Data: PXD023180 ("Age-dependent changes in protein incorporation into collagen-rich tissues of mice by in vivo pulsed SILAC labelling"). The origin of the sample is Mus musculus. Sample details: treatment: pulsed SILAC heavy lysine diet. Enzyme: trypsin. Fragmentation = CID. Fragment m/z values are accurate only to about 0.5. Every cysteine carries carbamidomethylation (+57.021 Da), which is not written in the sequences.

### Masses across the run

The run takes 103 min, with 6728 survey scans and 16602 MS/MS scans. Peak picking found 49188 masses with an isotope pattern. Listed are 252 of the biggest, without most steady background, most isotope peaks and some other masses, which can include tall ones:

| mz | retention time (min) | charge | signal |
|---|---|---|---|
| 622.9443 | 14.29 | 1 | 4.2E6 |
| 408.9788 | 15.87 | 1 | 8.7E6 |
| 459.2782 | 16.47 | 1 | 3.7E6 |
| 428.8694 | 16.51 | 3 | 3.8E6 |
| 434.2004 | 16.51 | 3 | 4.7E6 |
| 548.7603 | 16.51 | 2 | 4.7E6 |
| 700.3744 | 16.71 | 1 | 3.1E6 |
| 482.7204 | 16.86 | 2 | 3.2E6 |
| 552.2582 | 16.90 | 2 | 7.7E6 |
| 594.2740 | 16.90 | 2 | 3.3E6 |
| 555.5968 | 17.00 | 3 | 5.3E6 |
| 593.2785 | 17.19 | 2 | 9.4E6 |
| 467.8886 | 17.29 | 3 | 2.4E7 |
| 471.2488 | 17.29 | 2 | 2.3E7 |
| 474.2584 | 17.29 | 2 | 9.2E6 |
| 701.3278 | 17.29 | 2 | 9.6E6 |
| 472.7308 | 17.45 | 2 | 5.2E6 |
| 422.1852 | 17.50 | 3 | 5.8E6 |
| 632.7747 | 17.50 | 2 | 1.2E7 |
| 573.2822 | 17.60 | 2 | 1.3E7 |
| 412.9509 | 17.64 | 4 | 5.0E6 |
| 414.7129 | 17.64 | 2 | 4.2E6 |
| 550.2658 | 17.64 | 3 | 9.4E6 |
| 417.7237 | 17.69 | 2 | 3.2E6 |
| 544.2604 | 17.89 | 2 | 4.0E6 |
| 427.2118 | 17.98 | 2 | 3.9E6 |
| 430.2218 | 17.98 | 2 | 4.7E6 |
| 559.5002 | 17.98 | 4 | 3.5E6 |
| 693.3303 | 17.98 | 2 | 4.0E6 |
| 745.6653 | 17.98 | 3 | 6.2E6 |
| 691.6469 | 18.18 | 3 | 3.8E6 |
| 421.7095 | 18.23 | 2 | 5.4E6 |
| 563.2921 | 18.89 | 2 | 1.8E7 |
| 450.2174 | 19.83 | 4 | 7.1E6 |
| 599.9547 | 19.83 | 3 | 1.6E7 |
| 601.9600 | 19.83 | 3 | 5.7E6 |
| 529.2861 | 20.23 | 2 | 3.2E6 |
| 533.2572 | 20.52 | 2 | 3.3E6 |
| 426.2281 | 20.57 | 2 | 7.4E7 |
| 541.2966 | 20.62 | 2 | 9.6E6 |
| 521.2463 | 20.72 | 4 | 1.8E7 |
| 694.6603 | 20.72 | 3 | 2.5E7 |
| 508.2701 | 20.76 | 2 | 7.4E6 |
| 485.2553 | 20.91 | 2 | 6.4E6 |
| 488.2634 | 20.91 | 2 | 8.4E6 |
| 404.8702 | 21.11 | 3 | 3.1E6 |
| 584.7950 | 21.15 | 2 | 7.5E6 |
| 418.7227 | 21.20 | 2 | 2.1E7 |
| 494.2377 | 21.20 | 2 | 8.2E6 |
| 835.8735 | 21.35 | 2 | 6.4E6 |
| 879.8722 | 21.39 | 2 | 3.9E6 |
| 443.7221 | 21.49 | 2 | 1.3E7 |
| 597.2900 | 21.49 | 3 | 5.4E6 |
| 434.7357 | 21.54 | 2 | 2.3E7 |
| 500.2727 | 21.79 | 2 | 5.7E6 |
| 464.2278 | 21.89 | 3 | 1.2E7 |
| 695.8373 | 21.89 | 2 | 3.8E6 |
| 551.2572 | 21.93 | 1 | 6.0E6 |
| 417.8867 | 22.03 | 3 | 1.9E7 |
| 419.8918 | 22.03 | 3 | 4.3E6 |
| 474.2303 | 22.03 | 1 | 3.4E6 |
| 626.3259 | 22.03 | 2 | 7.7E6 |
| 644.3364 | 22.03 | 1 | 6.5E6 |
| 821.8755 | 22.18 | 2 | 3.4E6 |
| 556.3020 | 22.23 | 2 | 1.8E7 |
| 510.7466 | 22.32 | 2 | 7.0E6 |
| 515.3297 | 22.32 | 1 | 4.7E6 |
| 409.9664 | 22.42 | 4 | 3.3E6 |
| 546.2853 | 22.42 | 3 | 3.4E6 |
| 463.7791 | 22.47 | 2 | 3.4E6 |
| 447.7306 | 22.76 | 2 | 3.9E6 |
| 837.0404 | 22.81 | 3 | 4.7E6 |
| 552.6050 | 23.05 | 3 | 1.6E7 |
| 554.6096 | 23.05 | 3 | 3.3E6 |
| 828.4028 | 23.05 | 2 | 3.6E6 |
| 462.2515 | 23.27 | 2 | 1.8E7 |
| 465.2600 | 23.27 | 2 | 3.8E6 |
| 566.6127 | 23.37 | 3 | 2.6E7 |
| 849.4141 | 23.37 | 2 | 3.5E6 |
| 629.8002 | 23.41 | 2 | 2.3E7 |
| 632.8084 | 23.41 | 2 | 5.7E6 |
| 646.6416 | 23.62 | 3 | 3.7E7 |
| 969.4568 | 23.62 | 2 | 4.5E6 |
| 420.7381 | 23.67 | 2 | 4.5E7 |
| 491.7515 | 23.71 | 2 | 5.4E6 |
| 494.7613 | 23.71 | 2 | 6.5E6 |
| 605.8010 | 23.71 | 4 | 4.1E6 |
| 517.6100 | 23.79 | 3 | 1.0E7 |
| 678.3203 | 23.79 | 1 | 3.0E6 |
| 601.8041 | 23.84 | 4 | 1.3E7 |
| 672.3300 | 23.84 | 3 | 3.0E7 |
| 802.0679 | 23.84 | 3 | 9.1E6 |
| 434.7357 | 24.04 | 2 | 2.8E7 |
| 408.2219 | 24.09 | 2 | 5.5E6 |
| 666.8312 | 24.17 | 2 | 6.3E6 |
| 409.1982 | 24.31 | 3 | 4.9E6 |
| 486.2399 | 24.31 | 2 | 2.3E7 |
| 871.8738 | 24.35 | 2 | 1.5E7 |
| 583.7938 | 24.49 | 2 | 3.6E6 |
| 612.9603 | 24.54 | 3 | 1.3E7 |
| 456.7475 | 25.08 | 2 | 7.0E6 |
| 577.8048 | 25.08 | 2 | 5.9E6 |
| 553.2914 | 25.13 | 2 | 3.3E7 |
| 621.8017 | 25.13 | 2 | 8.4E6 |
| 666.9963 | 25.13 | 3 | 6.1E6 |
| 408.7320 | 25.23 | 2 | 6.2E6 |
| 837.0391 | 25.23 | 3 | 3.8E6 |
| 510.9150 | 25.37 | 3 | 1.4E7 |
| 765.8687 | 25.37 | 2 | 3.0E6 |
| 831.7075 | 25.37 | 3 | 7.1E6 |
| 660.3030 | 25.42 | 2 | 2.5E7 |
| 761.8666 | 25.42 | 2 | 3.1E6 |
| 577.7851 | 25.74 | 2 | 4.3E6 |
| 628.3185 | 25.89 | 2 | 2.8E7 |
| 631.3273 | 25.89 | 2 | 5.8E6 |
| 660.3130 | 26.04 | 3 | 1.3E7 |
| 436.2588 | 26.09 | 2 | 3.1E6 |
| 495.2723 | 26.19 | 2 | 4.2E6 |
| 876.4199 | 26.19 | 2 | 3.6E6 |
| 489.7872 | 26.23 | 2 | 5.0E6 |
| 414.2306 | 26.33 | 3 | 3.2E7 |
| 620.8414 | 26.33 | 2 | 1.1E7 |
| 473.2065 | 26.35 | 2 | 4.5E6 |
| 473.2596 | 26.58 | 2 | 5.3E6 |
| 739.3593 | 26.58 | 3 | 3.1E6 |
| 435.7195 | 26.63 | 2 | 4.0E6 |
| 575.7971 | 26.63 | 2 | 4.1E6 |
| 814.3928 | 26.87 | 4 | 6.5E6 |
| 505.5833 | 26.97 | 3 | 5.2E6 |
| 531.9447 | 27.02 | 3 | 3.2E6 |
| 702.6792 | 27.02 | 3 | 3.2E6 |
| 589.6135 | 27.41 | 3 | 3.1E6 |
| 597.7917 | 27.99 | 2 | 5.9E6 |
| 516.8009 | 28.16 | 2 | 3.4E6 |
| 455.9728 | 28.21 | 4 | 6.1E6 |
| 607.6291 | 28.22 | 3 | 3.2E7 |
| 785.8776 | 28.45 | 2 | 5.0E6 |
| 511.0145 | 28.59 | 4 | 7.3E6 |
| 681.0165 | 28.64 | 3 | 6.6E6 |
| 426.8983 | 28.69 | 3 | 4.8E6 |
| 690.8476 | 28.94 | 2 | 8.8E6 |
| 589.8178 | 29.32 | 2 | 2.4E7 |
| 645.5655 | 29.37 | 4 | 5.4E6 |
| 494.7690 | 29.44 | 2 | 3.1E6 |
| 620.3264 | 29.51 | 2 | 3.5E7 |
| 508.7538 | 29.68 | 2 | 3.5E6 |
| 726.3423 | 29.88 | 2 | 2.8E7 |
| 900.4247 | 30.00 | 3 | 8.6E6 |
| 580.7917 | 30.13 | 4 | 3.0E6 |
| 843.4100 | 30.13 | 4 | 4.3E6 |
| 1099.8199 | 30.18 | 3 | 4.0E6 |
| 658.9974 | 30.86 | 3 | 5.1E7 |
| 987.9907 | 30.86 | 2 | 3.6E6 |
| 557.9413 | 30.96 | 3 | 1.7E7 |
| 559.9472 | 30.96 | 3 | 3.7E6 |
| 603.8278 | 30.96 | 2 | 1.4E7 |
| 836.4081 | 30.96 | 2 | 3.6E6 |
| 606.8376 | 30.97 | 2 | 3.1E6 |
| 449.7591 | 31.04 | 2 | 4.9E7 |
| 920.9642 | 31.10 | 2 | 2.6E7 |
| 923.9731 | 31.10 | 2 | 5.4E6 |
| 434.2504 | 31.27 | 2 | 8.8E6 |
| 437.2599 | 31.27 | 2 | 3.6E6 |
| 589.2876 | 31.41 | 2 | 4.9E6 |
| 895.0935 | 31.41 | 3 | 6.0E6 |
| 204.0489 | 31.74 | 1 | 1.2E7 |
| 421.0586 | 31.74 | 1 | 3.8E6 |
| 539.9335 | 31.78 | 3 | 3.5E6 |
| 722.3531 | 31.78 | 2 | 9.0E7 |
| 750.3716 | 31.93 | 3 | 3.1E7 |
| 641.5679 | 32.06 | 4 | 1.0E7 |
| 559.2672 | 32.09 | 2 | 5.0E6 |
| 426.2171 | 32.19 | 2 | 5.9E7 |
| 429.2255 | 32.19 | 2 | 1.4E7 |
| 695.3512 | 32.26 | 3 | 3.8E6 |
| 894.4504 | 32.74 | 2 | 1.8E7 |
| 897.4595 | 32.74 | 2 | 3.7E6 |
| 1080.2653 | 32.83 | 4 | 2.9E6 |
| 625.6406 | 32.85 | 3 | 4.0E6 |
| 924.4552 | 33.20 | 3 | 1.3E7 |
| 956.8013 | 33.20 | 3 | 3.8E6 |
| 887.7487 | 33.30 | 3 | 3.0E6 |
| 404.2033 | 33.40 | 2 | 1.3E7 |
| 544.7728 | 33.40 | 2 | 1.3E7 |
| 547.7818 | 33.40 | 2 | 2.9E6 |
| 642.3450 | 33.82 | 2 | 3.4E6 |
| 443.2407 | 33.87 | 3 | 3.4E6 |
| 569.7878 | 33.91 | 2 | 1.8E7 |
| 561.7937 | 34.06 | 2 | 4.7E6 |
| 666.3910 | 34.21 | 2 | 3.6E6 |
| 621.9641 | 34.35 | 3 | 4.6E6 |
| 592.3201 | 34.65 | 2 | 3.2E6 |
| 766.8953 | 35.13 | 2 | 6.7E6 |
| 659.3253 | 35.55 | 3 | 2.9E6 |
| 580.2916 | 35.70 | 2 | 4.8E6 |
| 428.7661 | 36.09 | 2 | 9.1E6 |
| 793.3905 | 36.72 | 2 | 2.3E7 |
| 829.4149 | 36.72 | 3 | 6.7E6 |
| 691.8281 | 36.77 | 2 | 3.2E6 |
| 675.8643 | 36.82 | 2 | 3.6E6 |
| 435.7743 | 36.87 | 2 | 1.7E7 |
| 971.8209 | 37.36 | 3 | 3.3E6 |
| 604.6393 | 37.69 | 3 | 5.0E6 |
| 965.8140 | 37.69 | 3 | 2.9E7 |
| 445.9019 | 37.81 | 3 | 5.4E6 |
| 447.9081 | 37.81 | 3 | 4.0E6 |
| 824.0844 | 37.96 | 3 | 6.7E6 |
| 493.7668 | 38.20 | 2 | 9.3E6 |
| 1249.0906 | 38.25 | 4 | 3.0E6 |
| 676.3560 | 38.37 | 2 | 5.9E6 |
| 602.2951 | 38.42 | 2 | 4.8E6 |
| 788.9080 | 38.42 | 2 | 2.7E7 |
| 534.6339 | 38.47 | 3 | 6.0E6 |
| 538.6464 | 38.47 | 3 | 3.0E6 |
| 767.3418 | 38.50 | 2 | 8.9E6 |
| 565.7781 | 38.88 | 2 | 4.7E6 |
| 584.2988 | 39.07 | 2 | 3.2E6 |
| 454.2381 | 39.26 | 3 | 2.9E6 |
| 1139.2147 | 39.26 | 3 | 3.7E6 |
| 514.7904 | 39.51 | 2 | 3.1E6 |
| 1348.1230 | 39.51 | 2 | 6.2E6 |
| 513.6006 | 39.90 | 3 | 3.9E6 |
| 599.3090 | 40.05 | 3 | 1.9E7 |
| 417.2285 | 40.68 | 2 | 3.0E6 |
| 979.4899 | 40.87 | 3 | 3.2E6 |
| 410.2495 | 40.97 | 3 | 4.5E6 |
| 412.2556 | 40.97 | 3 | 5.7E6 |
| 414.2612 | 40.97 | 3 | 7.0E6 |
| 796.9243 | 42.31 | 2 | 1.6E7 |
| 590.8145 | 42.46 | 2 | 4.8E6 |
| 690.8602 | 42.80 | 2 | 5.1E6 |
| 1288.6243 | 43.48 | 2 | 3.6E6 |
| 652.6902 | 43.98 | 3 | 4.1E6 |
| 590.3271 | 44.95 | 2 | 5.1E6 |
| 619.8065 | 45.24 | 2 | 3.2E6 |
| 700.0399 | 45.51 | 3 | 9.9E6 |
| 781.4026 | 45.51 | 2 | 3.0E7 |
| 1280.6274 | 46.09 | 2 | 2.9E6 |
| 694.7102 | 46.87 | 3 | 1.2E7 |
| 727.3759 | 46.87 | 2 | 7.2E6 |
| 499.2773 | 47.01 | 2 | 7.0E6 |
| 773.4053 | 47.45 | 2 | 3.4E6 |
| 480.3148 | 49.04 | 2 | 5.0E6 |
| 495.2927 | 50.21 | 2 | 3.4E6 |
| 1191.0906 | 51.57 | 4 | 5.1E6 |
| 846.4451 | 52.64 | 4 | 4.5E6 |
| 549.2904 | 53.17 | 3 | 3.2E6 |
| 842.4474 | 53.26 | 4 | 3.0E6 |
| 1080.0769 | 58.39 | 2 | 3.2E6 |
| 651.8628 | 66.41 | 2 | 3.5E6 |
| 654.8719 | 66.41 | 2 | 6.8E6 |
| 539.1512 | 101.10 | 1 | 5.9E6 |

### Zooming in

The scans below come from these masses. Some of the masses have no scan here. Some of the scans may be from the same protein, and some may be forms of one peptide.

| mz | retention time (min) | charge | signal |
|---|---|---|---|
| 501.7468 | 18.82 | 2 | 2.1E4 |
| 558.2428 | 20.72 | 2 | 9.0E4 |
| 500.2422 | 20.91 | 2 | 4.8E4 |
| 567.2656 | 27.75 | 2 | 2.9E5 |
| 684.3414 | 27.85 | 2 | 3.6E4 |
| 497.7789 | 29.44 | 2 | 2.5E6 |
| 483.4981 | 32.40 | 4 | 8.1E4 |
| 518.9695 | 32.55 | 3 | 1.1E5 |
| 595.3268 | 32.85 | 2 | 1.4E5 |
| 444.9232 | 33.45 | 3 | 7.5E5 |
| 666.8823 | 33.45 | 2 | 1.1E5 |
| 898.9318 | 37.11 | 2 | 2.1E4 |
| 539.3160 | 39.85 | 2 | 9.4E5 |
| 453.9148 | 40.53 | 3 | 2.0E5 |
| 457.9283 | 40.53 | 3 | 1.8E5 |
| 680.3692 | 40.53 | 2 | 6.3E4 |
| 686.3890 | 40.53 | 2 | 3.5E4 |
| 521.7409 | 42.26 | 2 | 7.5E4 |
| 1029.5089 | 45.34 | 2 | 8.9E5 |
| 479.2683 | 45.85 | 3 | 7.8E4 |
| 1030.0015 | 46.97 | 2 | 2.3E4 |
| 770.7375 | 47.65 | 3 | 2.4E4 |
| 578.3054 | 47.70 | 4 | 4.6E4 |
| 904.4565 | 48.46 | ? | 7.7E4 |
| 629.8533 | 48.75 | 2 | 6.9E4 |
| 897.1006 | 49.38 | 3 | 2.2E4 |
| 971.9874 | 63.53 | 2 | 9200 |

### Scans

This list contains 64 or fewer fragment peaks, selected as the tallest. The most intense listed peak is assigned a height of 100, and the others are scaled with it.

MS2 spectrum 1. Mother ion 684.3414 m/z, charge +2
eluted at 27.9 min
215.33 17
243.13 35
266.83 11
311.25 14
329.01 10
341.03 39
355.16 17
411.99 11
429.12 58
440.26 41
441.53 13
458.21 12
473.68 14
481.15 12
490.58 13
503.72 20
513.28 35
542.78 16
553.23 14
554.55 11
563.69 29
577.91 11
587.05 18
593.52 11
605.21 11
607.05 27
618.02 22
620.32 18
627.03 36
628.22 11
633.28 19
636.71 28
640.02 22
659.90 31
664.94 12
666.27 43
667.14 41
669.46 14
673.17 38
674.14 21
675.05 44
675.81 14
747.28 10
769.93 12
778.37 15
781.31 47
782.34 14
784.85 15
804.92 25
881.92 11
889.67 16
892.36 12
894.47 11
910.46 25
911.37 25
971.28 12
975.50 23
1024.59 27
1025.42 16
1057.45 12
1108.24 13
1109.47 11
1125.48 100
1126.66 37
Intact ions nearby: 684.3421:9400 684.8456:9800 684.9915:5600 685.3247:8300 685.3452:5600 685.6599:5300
Match: IETNENNLESAK[Label:13C(6)]
Confidence in the match: 0.99
Runners-up: none
From: Cytoskeleton-associated protein 4 (Ckap4, Q8BMK4)
Assigned peaks:
1125.48	y10
781.31	y7
675.05	prec-H2O^2
440.26	y4
1126.66	y10 isotope
243.13	b2
1024.59	y9
911.37	b8-NH3
910.46	y8
215.33	a2
1025.42	y9 isotope
782.34	y7 isotope
553.23	y5
311.25	y3
1057.45	b9
458.21	b4

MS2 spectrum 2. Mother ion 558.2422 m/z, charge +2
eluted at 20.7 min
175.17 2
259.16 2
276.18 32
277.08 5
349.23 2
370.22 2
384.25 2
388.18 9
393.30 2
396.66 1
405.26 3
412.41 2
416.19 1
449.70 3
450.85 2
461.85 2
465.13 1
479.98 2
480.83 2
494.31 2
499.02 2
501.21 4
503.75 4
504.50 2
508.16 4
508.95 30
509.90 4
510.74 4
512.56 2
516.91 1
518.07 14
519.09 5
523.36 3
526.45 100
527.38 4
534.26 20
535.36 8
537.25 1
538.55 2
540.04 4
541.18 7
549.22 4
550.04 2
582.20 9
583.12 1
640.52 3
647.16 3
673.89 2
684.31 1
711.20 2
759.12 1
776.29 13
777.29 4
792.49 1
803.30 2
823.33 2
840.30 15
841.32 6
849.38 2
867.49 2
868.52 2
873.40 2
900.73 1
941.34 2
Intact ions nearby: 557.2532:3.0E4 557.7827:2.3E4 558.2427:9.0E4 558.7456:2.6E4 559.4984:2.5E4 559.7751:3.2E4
Match: RM[Oxidation]YDEETR
Confidence in the match: 0.98
Runners-up: none
From: Keratin, type II cuticular Hb1 (Krt81, Q9ERE2) (or a close relative)
Assigned peaks:
276.18	y2 or a2
534.26	y4
840.30	b6
388.18	y3-NH3
582.20	b4
535.36	y4 isotope
841.32	b6 isotope
549.22	prec-H2O^2
405.26	y3
711.20	b5
823.33	b6-NH3
583.12	b4 isotope

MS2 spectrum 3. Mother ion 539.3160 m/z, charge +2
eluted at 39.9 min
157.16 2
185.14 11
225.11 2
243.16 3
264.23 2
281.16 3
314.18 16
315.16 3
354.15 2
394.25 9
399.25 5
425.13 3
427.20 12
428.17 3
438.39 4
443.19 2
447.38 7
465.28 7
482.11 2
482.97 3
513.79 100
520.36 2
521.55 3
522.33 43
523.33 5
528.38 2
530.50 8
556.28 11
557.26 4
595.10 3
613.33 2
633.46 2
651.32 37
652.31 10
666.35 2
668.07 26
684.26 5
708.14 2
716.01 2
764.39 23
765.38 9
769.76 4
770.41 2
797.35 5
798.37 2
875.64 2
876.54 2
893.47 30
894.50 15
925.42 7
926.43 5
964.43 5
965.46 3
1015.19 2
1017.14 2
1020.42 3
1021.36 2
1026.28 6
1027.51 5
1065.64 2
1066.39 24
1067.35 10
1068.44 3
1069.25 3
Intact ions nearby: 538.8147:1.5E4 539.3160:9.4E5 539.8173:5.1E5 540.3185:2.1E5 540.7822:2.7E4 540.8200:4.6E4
Match: LAELEGALQK[Label:13C(6)]
Confidence in the match: 0.99
Runners-up: none
From: Keratin, type II cuticular Hb1 (Krt81, Q9ERE2) (or a close relative)
Assigned peaks:
522.33	y5
651.32	y6
893.47	y8
764.39	y7
314.18	b3
894.50	y8 isotope
427.20	b4
556.28	b5
185.14	b2
652.31	y6 isotope
765.38	y7 isotope
394.25	y3
530.50	prec-H2O^2
925.42	b9
465.28	y4
523.33	y5 isotope
926.43	b9 isotope
964.43	y9
399.25	a4
684.26	b7
797.35	b8
557.26	b5 isotope
281.16	y2
428.17	b4 isotope
482.97	y9^2
965.46	y9 isotope
798.37	b8 isotope
633.46	y6-H2O
613.33	b6
666.35	b7-H2O

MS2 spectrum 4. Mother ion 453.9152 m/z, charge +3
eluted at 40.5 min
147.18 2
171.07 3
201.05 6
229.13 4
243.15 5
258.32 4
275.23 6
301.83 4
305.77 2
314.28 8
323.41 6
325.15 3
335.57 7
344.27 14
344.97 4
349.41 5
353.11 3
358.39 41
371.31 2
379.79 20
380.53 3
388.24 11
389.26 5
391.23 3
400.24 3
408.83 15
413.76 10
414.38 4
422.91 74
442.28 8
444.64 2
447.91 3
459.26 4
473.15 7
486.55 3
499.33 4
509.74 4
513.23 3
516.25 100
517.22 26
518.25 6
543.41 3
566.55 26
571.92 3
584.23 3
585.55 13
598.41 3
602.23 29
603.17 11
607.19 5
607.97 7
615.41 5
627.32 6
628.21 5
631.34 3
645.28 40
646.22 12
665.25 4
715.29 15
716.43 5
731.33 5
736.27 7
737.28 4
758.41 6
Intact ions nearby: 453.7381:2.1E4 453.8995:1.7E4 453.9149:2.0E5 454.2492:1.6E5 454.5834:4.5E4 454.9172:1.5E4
Match: CKLAELEGALQK
Confidence in the match: 0.99
Runners-up: none
From: Keratin, type II cuticular Hb1 (Krt81, Q9ERE2) (or a close relative)
Assigned peaks:
516.25	y5
422.91	b7^2
358.39	b6^2
645.28	y6
602.23	b5
517.22	y5 isotope
379.79	y7^2
715.29	b6
646.22	y6 isotope
388.24	y3
603.17	b5 isotope
413.76	b7-H2O^2
442.28	b8-H2O^2 or y4-NH3
473.15	b4
758.41	y7
716.43	b6 isotope
459.26	y4
584.23	b5-H2O

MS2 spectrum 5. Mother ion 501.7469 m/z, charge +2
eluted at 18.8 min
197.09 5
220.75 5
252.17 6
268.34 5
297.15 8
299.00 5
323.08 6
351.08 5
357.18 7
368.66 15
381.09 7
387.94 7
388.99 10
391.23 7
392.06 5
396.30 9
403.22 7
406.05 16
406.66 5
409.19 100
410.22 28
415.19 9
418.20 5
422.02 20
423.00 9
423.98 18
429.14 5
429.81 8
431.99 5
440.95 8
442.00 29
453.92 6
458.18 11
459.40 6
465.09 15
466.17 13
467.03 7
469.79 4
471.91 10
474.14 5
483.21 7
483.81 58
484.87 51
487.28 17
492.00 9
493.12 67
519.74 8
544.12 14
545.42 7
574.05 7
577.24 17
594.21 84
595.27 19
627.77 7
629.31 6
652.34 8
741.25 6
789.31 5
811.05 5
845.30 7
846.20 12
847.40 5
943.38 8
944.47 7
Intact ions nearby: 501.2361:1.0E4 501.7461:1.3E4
Match: RGHQDFSR
Confidence in the match: 0.98
Runners-up: none
From: Cytoskeleton-associated protein 4 (Ckap4, Q8BMK4)
Assigned peaks:
409.19	y3
594.21	b5
493.12	prec-H2O^2
410.22	y3 isotope
595.27	b5 isotope
423.98	y7^2
577.24	b5-NH3
846.20	y7
652.34	y5
391.23	y3-H2O
323.08	a3
741.25	b6
351.08	b3
197.09	b2-NH3
789.31	y6
847.40	y7 isotope

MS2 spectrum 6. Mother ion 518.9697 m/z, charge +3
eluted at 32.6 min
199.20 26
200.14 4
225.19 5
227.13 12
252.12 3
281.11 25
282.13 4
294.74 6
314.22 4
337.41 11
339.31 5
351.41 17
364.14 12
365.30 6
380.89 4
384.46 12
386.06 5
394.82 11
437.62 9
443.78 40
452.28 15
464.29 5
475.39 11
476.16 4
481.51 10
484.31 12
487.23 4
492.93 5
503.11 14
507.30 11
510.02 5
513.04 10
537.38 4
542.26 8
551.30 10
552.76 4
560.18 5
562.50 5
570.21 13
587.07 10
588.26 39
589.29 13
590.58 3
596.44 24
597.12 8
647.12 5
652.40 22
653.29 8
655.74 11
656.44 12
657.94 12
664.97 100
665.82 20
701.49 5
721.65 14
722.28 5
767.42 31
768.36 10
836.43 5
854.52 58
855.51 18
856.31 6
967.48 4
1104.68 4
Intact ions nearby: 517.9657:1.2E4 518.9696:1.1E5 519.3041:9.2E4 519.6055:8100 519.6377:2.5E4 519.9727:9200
Match: ILHSHISDTSIVVK[Label:13C(6)]
Confidence in the match: 0.99
Runners-up: none
From: Keratin, type II cuticular Hb1 (Krt81, Q9ERE2) (or a close relative)
Assigned peaks:
664.97	y12^2
854.52	y8
443.78	y12^3
588.26	b5
767.42	y7
199.20	a2
596.44	y11^2
652.40	y6
855.51	y8 isotope
351.41	b6^2 or y3
452.28	b8^2
503.11	b9^2
721.65	y13^2
570.21	b5-H2O
589.29	b5 isotope
384.46	y7^2
227.13	b2
484.31	y9^2
364.14	b3
394.82	b7^2
475.39	y9-H2O^2 or y13-H2O^3
513.04	prec-H2O^3
551.30	y5
481.51	y13^3
768.36	y7 isotope
653.29	y6 isotope
294.74	b5^2
464.29	y4
701.49	b6
836.43	y8-H2O
552.76	y10^2
1104.68	y10
537.38	b10-H2O^2
967.48	y9
252.12	y2

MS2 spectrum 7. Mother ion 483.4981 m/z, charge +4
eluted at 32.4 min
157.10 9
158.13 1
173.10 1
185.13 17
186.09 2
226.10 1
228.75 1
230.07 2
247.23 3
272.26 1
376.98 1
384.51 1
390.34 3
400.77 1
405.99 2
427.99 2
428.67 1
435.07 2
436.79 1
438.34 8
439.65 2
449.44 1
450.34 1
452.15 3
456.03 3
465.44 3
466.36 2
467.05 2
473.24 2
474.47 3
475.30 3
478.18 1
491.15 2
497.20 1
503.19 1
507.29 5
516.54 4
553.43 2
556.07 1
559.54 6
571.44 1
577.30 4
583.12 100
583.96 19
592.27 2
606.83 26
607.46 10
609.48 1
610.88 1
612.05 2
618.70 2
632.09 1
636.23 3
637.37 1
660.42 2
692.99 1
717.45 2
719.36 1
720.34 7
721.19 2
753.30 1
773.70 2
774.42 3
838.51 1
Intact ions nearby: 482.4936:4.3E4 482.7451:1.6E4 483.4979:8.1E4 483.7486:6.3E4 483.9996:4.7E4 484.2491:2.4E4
Match: LAAELNHAQESMEGYK[Label:13C(6)]K[Label:13C(6)]
Confidence in the match: 0.99
Runners-up: none
From: Keratin, type II cuticular Hb1 (Krt81, Q9ERE2) (or a close relative)
Assigned peaks:
583.12	b11^2 or y15^3
606.83	y16^3
185.13	b2
157.10	a2
507.29	y4
636.23	y5
637.37	y5 isotope

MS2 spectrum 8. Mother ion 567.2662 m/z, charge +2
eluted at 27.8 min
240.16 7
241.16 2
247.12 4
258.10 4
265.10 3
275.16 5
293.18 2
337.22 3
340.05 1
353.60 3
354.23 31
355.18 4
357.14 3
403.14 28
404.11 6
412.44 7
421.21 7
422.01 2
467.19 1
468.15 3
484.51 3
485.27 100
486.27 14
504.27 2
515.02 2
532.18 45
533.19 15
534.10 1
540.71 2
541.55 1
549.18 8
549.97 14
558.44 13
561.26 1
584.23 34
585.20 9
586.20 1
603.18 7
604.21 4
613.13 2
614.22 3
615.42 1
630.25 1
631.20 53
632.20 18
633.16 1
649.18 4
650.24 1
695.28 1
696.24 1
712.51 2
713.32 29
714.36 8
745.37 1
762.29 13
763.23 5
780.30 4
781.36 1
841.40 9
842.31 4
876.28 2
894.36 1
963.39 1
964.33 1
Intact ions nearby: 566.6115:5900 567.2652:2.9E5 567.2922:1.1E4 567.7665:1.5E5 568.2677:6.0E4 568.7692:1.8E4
Match: EYQEVMNSK[Label:13C(6)]
Confidence in the match: 0.99
Runners-up: none
From: Keratin, type II cuticular Hb1 (Krt81, Q9ERE2) (or a close relative)
Assigned peaks:
485.27	y4
631.20	b5-H2O
532.18	b4-H2O
584.23	y5
354.23	y3
713.32	y6
403.14	b3-H2O
486.27	y4 isotope
558.44	prec-H2O^2
762.29	b6-H2O
585.20	y5 isotope
841.40	y7
714.36	y6 isotope
421.21	b3
240.16	y2
275.16	b2-H2O
649.18	b5
355.18	y3 isotope
842.31	y7 isotope
780.30	b6
468.15	y4-NH3
357.14	y6^2
265.10	a2
337.22	y3-NH3
422.01	b3 isotope
650.24	b5 isotope
781.36	b6 isotope

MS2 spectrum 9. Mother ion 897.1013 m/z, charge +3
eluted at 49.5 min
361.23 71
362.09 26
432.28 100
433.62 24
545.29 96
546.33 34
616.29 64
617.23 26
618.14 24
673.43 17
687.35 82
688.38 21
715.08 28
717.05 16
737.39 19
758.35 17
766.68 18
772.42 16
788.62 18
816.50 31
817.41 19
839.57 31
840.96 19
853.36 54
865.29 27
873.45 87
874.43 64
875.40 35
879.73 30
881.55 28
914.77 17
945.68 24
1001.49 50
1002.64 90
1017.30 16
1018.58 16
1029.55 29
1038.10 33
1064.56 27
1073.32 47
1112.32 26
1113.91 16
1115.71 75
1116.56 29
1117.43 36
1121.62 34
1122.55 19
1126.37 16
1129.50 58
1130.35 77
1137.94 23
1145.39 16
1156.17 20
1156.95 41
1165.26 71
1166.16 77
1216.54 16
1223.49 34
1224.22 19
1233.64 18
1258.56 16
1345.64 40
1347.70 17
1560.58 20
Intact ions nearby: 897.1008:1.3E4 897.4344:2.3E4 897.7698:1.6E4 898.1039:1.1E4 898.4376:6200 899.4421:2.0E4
Match: CQNTKLEAAVTQSEQQGEAALADAR
Confidence in the match: 0.99
Runners-up: none
From: Keratin, type II cuticular Hb1 (Krt81, Q9ERE2) (or a close relative)
Assigned peaks:
432.28	y4
545.29	y5
873.45	y9
687.35	y7
361.23	y3
1165.26	b22^2
616.29	y6
1129.50	y11 or b21^2
1001.49	y10
1073.32	b20^2
1345.64	y13
546.33	y5 isotope
816.50	y8
1029.55	y20^2
617.23	y6 isotope
688.38	y7 isotope
1156.17	b22-H2O^2
817.41	y8 isotope
737.39	y14^2
673.43	y13^2
1258.56	y12
1216.54	b11

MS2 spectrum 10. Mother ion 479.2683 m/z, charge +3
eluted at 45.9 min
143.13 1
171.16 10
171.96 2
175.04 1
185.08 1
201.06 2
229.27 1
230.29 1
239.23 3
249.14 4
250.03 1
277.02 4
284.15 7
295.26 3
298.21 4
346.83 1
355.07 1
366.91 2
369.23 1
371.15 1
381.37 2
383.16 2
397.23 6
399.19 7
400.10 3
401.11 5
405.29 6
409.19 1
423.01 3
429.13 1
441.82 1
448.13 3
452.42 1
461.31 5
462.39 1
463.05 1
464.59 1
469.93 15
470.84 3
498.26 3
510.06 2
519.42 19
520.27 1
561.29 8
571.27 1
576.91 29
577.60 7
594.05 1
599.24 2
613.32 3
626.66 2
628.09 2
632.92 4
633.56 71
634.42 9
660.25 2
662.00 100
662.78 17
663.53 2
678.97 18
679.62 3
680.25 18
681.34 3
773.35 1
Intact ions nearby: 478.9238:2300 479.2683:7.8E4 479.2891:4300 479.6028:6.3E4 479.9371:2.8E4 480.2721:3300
Match: LGLDVEITTYRR
Confidence in the match: 0.99
Runners-up: none
From: Keratin, type II cuticular Hb1 (Krt81, Q9ERE2) (or a close relative)
Assigned peaks:
662.00	y11^2
633.56	y10^2
576.91	y9^2
519.42	y8^2
469.93	y7^2
171.16	b2
399.19	b4
284.15	b3
405.29	y6^2
298.21	y4^2
400.10	b4 isotope
498.26	b5

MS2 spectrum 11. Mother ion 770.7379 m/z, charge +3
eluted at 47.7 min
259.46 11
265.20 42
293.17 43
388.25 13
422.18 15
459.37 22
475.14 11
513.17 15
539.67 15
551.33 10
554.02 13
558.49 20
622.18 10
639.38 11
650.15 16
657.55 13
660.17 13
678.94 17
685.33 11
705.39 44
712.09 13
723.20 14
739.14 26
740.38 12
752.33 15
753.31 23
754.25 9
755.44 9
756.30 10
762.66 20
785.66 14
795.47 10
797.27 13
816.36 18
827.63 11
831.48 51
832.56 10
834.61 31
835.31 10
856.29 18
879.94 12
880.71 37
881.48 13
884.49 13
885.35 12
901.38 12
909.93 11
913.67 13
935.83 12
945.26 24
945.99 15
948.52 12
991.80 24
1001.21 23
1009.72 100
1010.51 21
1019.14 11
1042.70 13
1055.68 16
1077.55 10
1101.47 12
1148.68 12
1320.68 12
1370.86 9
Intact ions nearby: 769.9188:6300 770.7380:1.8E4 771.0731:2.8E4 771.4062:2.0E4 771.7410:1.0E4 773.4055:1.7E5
Match: YEEEVALRATAENEFVALKK
Confidence in the match: 0.99
Runners-up: none
From: a variant or close relative of Keratin, type II cuticular Hb1 (Krt81, Q9ERE2)
Assigned peaks:
1009.72	y18^2
705.39	y6
293.17	b2
265.20	a2
880.71	y16^2
834.61	y7
739.14	y13^2 or b13^2
945.26	y17^2
459.37	y4
558.49	y5
422.18	b3
388.25	y3
1320.68	y12
948.52	y8
1148.68	y10
1077.55	y9
795.47	y14^2
551.33	b4

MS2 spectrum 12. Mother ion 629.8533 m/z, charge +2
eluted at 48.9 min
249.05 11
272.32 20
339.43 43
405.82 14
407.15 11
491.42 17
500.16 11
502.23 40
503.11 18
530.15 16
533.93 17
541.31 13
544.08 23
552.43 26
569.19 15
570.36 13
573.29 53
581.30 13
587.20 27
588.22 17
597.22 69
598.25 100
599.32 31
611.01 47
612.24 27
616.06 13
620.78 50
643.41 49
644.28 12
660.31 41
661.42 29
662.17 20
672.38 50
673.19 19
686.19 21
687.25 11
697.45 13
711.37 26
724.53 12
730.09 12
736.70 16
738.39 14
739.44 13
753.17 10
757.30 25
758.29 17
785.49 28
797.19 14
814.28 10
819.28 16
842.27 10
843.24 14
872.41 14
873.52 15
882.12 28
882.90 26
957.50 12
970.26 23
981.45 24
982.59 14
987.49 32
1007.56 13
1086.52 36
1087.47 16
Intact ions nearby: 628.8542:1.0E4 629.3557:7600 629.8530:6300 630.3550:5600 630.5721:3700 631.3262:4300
Match: TAVDSLVAYSVK[Label:13C(6)]
Confidence in the match: 0.99
Runners-up: none
From: Cytoskeleton-associated protein 4 (Ckap4, Q8BMK4)
Assigned peaks:
573.29	y5
620.78	prec-H2O^2
672.38	y6
502.23	y4
1086.52	y10
987.49	y9
785.49	y7
587.20	b6
757.30	b8
673.19	y6 isotope
503.11	y4 isotope
1087.47	y10 isotope
569.19	b6-H2O
872.41	y8
1007.56	b10

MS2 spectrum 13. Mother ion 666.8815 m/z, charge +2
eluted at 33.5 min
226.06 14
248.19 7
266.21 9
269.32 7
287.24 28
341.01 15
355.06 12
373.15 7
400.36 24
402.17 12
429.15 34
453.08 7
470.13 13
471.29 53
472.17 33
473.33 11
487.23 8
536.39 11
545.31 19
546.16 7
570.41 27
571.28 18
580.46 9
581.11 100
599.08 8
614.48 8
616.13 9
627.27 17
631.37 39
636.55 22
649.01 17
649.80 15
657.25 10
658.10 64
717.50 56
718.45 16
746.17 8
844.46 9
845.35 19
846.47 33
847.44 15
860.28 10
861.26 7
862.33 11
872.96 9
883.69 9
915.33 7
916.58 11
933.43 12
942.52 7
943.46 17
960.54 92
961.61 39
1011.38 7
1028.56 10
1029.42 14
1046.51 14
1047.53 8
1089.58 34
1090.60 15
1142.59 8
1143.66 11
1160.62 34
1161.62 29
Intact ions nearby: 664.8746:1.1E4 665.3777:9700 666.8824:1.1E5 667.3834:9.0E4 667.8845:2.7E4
Match: ATAENEFVALK[Label:13C(6)]K[Label:13C(6)]
Confidence in the match: 0.99
Runners-up: none
From: Keratin, type II cuticular Hb1 (Krt81, Q9ERE2) (or a close relative)
Assigned peaks:
581.11	y10^2
960.54	y8
658.10	prec-H2O^2
717.50	y6
471.29	y4
961.61	y8 isotope
631.37	y11^2
1089.58	y9
1160.62	y10
846.47	y7
1161.62	y10 isotope
287.24	y2
570.41	y5
400.36	y3
845.35	b8-NH3
545.31	y9^2
718.45	y6 isotope
847.44	y7 isotope
1090.60	y9 isotope
226.06	b3-H2O
1029.42	b10-NH3
1046.51	b10
470.13	b5-NH3
355.06	b4-H2O
933.43	b9
862.33	b8
1028.56	b10-H2O
616.13	b6
746.17	b7-NH3
487.23	b5
1047.53	b10 isotope
1142.59	y10-H2O
373.15	b4
269.32	y2-H2O
942.52	y8-H2O
915.33	b9-H2O

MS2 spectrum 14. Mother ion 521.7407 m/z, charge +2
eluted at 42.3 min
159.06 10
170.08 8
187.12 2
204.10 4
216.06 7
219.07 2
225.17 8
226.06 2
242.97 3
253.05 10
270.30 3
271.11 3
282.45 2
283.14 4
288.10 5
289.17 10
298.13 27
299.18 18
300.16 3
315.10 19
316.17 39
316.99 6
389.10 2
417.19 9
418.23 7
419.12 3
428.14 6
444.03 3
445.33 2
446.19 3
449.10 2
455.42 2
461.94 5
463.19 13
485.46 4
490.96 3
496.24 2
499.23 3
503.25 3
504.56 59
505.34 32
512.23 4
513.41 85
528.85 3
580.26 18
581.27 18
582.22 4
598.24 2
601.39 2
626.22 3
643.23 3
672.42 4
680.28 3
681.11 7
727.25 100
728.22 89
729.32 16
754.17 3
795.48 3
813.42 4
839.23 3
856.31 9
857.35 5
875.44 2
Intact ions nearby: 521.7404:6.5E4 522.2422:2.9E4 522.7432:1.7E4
Match: WQ[Deamidated]FYQNR
Confidence in the match: 0.95
Runners-up: none
From: Keratin, type II cuticular Hb1 (Krt81, Q9ERE2) (or a close relative)
Assigned peaks:
727.25	y5
316.17	b2
298.13	b2-H2O
580.26	y4
463.19	b3
289.17	y2
417.19	y3
856.31	y6
857.35	y6 isotope
288.10	a2
446.19	b3-NH3
626.22	b4
271.11	y2-H2O
598.24	a4

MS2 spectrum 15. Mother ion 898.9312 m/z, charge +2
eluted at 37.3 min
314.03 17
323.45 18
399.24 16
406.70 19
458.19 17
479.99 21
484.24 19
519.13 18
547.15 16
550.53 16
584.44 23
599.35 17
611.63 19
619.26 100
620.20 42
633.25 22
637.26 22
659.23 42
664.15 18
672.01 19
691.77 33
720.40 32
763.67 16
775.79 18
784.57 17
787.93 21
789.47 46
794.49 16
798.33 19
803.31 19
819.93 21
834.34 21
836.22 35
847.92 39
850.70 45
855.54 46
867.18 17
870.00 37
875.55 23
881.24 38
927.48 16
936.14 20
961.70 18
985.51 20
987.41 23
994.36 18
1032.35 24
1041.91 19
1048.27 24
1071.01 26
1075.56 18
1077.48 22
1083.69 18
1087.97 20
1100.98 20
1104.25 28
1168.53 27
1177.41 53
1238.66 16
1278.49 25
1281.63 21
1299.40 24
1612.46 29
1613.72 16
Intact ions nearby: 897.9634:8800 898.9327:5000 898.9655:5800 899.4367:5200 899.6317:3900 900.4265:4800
Match: unassigned

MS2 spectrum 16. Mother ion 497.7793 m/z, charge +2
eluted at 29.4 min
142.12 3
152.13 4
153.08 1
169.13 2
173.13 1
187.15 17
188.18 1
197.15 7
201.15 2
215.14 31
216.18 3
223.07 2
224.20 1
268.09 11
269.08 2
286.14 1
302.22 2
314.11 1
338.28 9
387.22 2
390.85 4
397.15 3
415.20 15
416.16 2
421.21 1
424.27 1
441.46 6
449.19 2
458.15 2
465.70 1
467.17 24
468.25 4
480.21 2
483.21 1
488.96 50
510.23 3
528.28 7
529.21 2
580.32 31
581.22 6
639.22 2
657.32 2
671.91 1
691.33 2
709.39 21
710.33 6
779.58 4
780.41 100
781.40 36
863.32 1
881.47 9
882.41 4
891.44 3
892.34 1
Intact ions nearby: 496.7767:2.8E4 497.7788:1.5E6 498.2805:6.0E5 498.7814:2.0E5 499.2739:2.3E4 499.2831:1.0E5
Match: LTAEIENAK[Label:13C(6)]
Confidence in the match: 0.99
Runners-up: none
From: Keratin, type II cuticular Hb1 (Krt81, Q9ERE2) (or a close relative)
Assigned peaks:
780.41	y7
488.96	prec-H2O^2
781.40	y7 isotope
215.14	b2
580.32	y5
467.17	y4
709.39	y6
187.15	a2
415.20	b4
268.09	b3-H2O
881.47	y8
338.28	y3
528.28	b5
197.15	b2-H2O
710.33	y6 isotope
581.22	y5 isotope
441.46	y8^2
390.85	y7^2
468.25	y4 isotope
882.41	y8 isotope
510.23	b5-H2O
397.15	b4-H2O
416.16	b4 isotope
387.22	a4
657.32	b6
449.19	y4-H2O
529.21	b5 isotope

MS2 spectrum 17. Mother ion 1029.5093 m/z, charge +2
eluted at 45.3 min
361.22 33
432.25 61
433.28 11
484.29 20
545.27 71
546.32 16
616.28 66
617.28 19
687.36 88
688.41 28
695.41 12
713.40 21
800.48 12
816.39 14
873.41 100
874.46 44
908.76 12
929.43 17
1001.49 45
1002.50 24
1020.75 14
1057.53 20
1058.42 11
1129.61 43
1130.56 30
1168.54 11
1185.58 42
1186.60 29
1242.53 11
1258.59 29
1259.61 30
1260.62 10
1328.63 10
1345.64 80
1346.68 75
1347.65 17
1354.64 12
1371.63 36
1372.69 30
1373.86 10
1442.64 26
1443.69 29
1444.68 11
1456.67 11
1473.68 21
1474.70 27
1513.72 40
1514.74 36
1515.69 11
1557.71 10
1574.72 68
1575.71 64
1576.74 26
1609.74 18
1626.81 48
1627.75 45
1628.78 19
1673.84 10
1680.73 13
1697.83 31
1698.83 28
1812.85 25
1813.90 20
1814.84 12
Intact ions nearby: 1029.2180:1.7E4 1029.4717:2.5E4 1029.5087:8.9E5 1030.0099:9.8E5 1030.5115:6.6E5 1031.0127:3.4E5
Against scan 9, the neutral mass is about 631.28 Da lighter. Shared peaks include that scan's y5, y6, y7, y8, y9, y10, y12 and y13.
Match: LEAAVTQSEQQGEAALADAR
Confidence in the match: 0.99
Runners-up: none
From: Keratin, type II cuticular Hb1 (Krt81, Q9ERE2) (or a close relative)
Assigned peaks:
873.41	y9
687.36	y7
1345.64	y13
1346.68	y13 isotope
545.27	y5
1574.72	y15
616.28	y6
1575.71	y15 isotope
432.25	y4
1626.81	b16
1627.75	b16 isotope
1001.49	y10
874.46	y9 isotope
1129.61	y11
1185.58	b11
1513.72	b15
1514.74	b15 isotope
1371.63	b13
361.22	y3
1697.83	b17
1130.56	y11 isotope
1372.69	b13 isotope
1443.69	b14 isotope
1186.60	b11 isotope
1258.59	y12
688.41	y7 isotope
1698.83	b17 isotope
1442.64	b14
1812.85	b18
1002.50	y10 isotope
713.40	b7
1473.68	y14
484.29	b5
1813.90	b18 isotope
1057.53	b10
617.28	y6 isotope
1609.74	b16-NH3
929.43	b9
546.32	y5 isotope
1020.75	prec-H2O^2
816.39	y8
1680.73	b17-NH3
1354.64	b13-NH3
800.48	b8
695.41	b7-H2O
908.76	y18^2
433.28	y4 isotope
1456.67	y14-NH3
1168.54	b11-NH3
1058.42	b10 isotope
1242.53	b12
1557.71	y15-NH3
1328.63	y13-NH3
1673.84	y16

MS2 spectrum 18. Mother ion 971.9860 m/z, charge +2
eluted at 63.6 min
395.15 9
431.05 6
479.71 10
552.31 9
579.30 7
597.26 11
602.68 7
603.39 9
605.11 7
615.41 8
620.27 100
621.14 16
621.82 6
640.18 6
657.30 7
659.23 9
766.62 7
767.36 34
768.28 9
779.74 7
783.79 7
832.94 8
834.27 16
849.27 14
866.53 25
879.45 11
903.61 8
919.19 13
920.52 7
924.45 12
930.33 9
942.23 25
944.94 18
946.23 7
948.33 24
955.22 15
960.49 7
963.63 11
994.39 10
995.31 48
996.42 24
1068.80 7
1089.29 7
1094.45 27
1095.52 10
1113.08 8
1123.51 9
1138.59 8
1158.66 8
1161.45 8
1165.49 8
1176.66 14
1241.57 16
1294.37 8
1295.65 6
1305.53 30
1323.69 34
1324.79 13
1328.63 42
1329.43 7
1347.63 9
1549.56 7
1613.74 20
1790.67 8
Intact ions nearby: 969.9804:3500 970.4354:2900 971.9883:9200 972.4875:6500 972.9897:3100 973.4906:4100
Match: TIDWVSFVEVM[Oxidation]PQNQK[Label:13C(6)]
Confidence in the match: 0.99
Runners-up: none
From: ATP synthase peripheral stalk subunit d, mitochondrial (Atp5pd, Q9DCX2)
Assigned peaks:
620.27	y5
995.31	y8
1328.63	y11
767.36	y6
1323.69	b11
1305.53	b11-H2O
1094.45	y9
866.53	y7
948.33	b8
996.42	y8 isotope
1613.74	y13
621.14	y5 isotope
1241.57	y10
849.27	b7
1176.66	b10
1324.79	b11 isotope
597.26	b5-H2O
1095.52	y9 isotope
768.28	y6 isotope
930.33	b8-H2O
603.39	y5-NH3
395.15	y3
1790.67	b15
1158.66	b10-H2O
615.41	b5
1329.43	y11 isotope
920.52	a8
1295.65	a11

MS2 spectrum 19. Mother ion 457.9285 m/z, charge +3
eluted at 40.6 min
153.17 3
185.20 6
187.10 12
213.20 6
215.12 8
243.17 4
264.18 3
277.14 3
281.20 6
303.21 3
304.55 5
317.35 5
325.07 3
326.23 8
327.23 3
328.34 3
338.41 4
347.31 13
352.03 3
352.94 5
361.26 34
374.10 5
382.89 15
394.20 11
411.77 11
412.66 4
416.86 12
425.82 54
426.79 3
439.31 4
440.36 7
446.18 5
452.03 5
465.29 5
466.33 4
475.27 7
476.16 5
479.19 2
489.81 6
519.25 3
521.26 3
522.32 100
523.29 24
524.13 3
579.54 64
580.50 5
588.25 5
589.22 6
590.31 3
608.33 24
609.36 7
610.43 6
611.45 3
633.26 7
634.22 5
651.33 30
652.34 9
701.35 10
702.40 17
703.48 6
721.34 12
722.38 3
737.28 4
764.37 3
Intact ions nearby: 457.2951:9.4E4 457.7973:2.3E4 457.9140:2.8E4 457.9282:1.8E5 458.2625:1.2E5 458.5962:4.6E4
Against scan 3, the neutral mass is about 294.15 Da heavier. Shared peaks include that scan's y2, y3, y4, y5, y6 and y7. Moved by the same mass: that scan's b2 to 479.19 (b4 here), b3 to 608.33 (b5 here), b4 to 721.34 (b6 here).
Match: CK[Label:13C(6)]LAELEGALQK[Label:13C(6)]
Confidence in the match: 0.99
Runners-up: none
From: Keratin, type II cuticular Hb1 (Krt81, Q9ERE2) (or a close relative)
Assigned peaks:
522.32	y5
425.82	b7^2
361.26	b6^2
651.33	y6
523.29	y5 isotope
608.33	b5
382.89	y7^2
416.86	b7-H2O^2
721.34	b6
394.20	y3
652.34	y6 isotope
326.23	y6^2
609.36	b5 isotope
281.20	y2
465.29	y4
722.38	b6 isotope
764.37	y7
277.14	b2-H2O
153.17	y1
479.19	b4

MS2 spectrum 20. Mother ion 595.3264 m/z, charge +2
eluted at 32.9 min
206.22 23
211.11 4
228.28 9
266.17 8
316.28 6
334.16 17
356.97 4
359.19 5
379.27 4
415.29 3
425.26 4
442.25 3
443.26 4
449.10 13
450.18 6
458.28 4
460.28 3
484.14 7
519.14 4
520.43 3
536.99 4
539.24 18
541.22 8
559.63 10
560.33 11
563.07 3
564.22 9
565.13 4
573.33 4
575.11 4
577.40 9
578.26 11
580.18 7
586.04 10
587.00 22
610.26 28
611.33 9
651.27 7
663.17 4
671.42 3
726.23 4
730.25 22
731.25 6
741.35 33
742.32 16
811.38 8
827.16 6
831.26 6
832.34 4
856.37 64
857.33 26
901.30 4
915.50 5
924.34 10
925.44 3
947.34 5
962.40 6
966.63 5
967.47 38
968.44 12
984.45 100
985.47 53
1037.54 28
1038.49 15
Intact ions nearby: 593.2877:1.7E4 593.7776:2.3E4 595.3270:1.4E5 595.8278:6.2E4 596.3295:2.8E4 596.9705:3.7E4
Match: AK[Label:13C(6)]QDMACLLK[Label:13C(6)]
Confidence in the match: 0.99
Runners-up: none
From: Keratin, type II cuticular Hb1 (Krt81, Q9ERE2) (or a close relative)
Assigned peaks:
984.45	y8
856.37	y7
985.47	y8 isotope
741.35	y6
610.26	y5
1037.54	b9
857.33	y7 isotope
206.22	b2
539.24	y4
334.16	b3
742.32	y6 isotope
1038.49	b9 isotope
449.10	b4
924.34	b8
611.33	y5 isotope
811.38	b7
266.17	y2
580.18	b5
651.27	b6
316.28	b3-H2O
379.27	y3
925.44	b8 isotope

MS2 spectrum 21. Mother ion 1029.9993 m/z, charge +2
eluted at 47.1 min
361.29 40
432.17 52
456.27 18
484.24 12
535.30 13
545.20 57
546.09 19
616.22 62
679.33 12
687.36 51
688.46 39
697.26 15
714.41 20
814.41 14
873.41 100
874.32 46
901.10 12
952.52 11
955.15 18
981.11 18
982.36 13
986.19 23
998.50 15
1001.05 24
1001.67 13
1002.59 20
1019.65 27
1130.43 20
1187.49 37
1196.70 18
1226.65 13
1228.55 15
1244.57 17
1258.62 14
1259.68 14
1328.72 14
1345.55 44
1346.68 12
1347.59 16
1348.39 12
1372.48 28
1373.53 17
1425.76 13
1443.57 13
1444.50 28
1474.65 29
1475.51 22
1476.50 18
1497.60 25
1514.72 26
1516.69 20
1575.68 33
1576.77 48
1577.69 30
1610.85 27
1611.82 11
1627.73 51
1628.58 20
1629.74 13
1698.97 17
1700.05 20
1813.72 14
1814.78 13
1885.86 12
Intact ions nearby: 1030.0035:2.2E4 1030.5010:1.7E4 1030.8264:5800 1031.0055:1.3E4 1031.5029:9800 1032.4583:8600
Against scan 17, the neutral mass is about 0.98 Da heavier. The peaks in common include that scan's y3, y4, y5, y6, y7, y9, y12 and y13.
Match: LEAAVTQ[Deamidated]SEQQGEAALADAR
Confidence in the match: 0.65
Runners-up: LEAAVTQSEQ[Deamidated]QGEAALADAR, 0.20; LEAAVTQSEQQ[Deamidated]GEAALADAR, 0.15
These differ only in where the modification sits.
From: Keratin, type II cuticular Hb1 (Krt81, Q9ERE2) (or a close relative)
Assigned peaks for the first candidate:
873.41	y9
616.22	y6
545.20	y5
432.17	y4
687.36	y7
1627.73	b16
874.32	y9 isotope
1345.55	y13
361.29	y3
1575.68	y15
1474.65	y14
1372.48	b13
1514.72	b15
1497.60	b15-NH3
1475.51	y14 isotope
714.41	b7
1628.58	b16 isotope
546.09	y5 isotope
456.27	a5
1373.53	b13 isotope
697.26	b7-NH3
1258.62	y12
1813.72	b18
1259.68	y12 isotope
1814.78	b18 isotope
1443.57	b14
484.24	b5
1346.68	y13 isotope

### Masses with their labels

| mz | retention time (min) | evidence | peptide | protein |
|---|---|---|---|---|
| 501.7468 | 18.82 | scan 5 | RGHQDFSR | Ckap4 |
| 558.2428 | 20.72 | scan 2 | RM[Oxidation]YDEETR | Krt81 (or a close relative) |
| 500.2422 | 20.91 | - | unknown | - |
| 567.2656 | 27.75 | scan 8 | EYQEVMNSK[Label:13C(6)] | Krt81 (or a close relative) |
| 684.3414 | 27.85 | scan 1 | IETNENNLESAK[Label:13C(6)] | Ckap4 |
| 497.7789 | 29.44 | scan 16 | LTAEIENAK[Label:13C(6)] | Krt81 (or a close relative) |
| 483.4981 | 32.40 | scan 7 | LAAELNHAQESMEGYK[Label:13C(6)]K[Label:13C(6)] | Krt81 (or a close relative) |
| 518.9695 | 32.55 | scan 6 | ILHSHISDTSIVVK[Label:13C(6)] | Krt81 (or a close relative) |
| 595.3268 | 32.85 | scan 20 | AK[Label:13C(6)]QDMACLLK[Label:13C(6)] | Krt81 (or a close relative) |
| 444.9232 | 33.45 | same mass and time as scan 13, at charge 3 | ATAENEFVALK[Label:13C(6)]K[Label:13C(6)] | Krt81 (or a close relative) |
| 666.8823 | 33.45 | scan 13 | ATAENEFVALK[Label:13C(6)]K[Label:13C(6)] | Krt81 (or a close relative) |
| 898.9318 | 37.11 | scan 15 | unknown | - |
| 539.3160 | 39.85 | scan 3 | LAELEGALQK[Label:13C(6)] | Krt81 (or a close relative) |
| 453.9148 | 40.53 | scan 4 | CKLAELEGALQK | Krt81 (or a close relative) |
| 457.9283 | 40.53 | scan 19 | CK[Label:13C(6)]LAELEGALQK[Label:13C(6)] | Krt81 (or a close relative) |
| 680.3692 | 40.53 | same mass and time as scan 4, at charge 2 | CKLAELEGALQK | Krt81 (or a close relative) |
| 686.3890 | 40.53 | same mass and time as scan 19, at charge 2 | CK[Label:13C(6)]LAELEGALQK[Label:13C(6)] | Krt81 (or a close relative) |
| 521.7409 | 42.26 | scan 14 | WQ[Deamidated]FYQNR | Krt81 (or a close relative) |
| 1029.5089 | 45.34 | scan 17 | LEAAVTQSEQQGEAALADAR | Krt81 (or a close relative) |
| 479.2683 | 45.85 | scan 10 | LGLDVEITTYRR | Krt81 (or a close relative) |
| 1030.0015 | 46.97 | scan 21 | LEAAVTQ[Deamidated]SEQQGEAALADAR (site uncertain) | Krt81 (or a close relative) |
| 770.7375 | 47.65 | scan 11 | YEEEVALRATAENEFVALKK | a variant or close relative of Krt81 |
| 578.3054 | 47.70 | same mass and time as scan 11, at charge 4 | YEEEVALRATAENEFVALKK | a variant or close relative of Krt81 |
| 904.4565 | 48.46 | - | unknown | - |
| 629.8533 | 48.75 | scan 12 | TAVDSLVAYSVK[Label:13C(6)] | Ckap4 |
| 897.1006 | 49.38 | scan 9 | CQNTKLEAAVTQSEQQGEAALADAR | Krt81 (or a close relative) |
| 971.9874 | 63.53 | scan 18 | TIDWVSFVEVM[Oxidation]PQNQK[Label:13C(6)] | Atp5pd |

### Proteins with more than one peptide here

- Scans 1, 5 and 12: 3 peptides of Cytoskeleton-associated protein 4 (Ckap4, Q8BMK4). These scans cover residues 118-125 and 528-551 of its 575 residues.
- Scans 2, 3, 4, 6, 7, 8, 9, 10, 11, 13, 14, 16, 17, 19, 20 and 21: 14 peptides of Keratin, type II cuticular Hb1 (Krt81, Q9ERE2) or of its close relatives.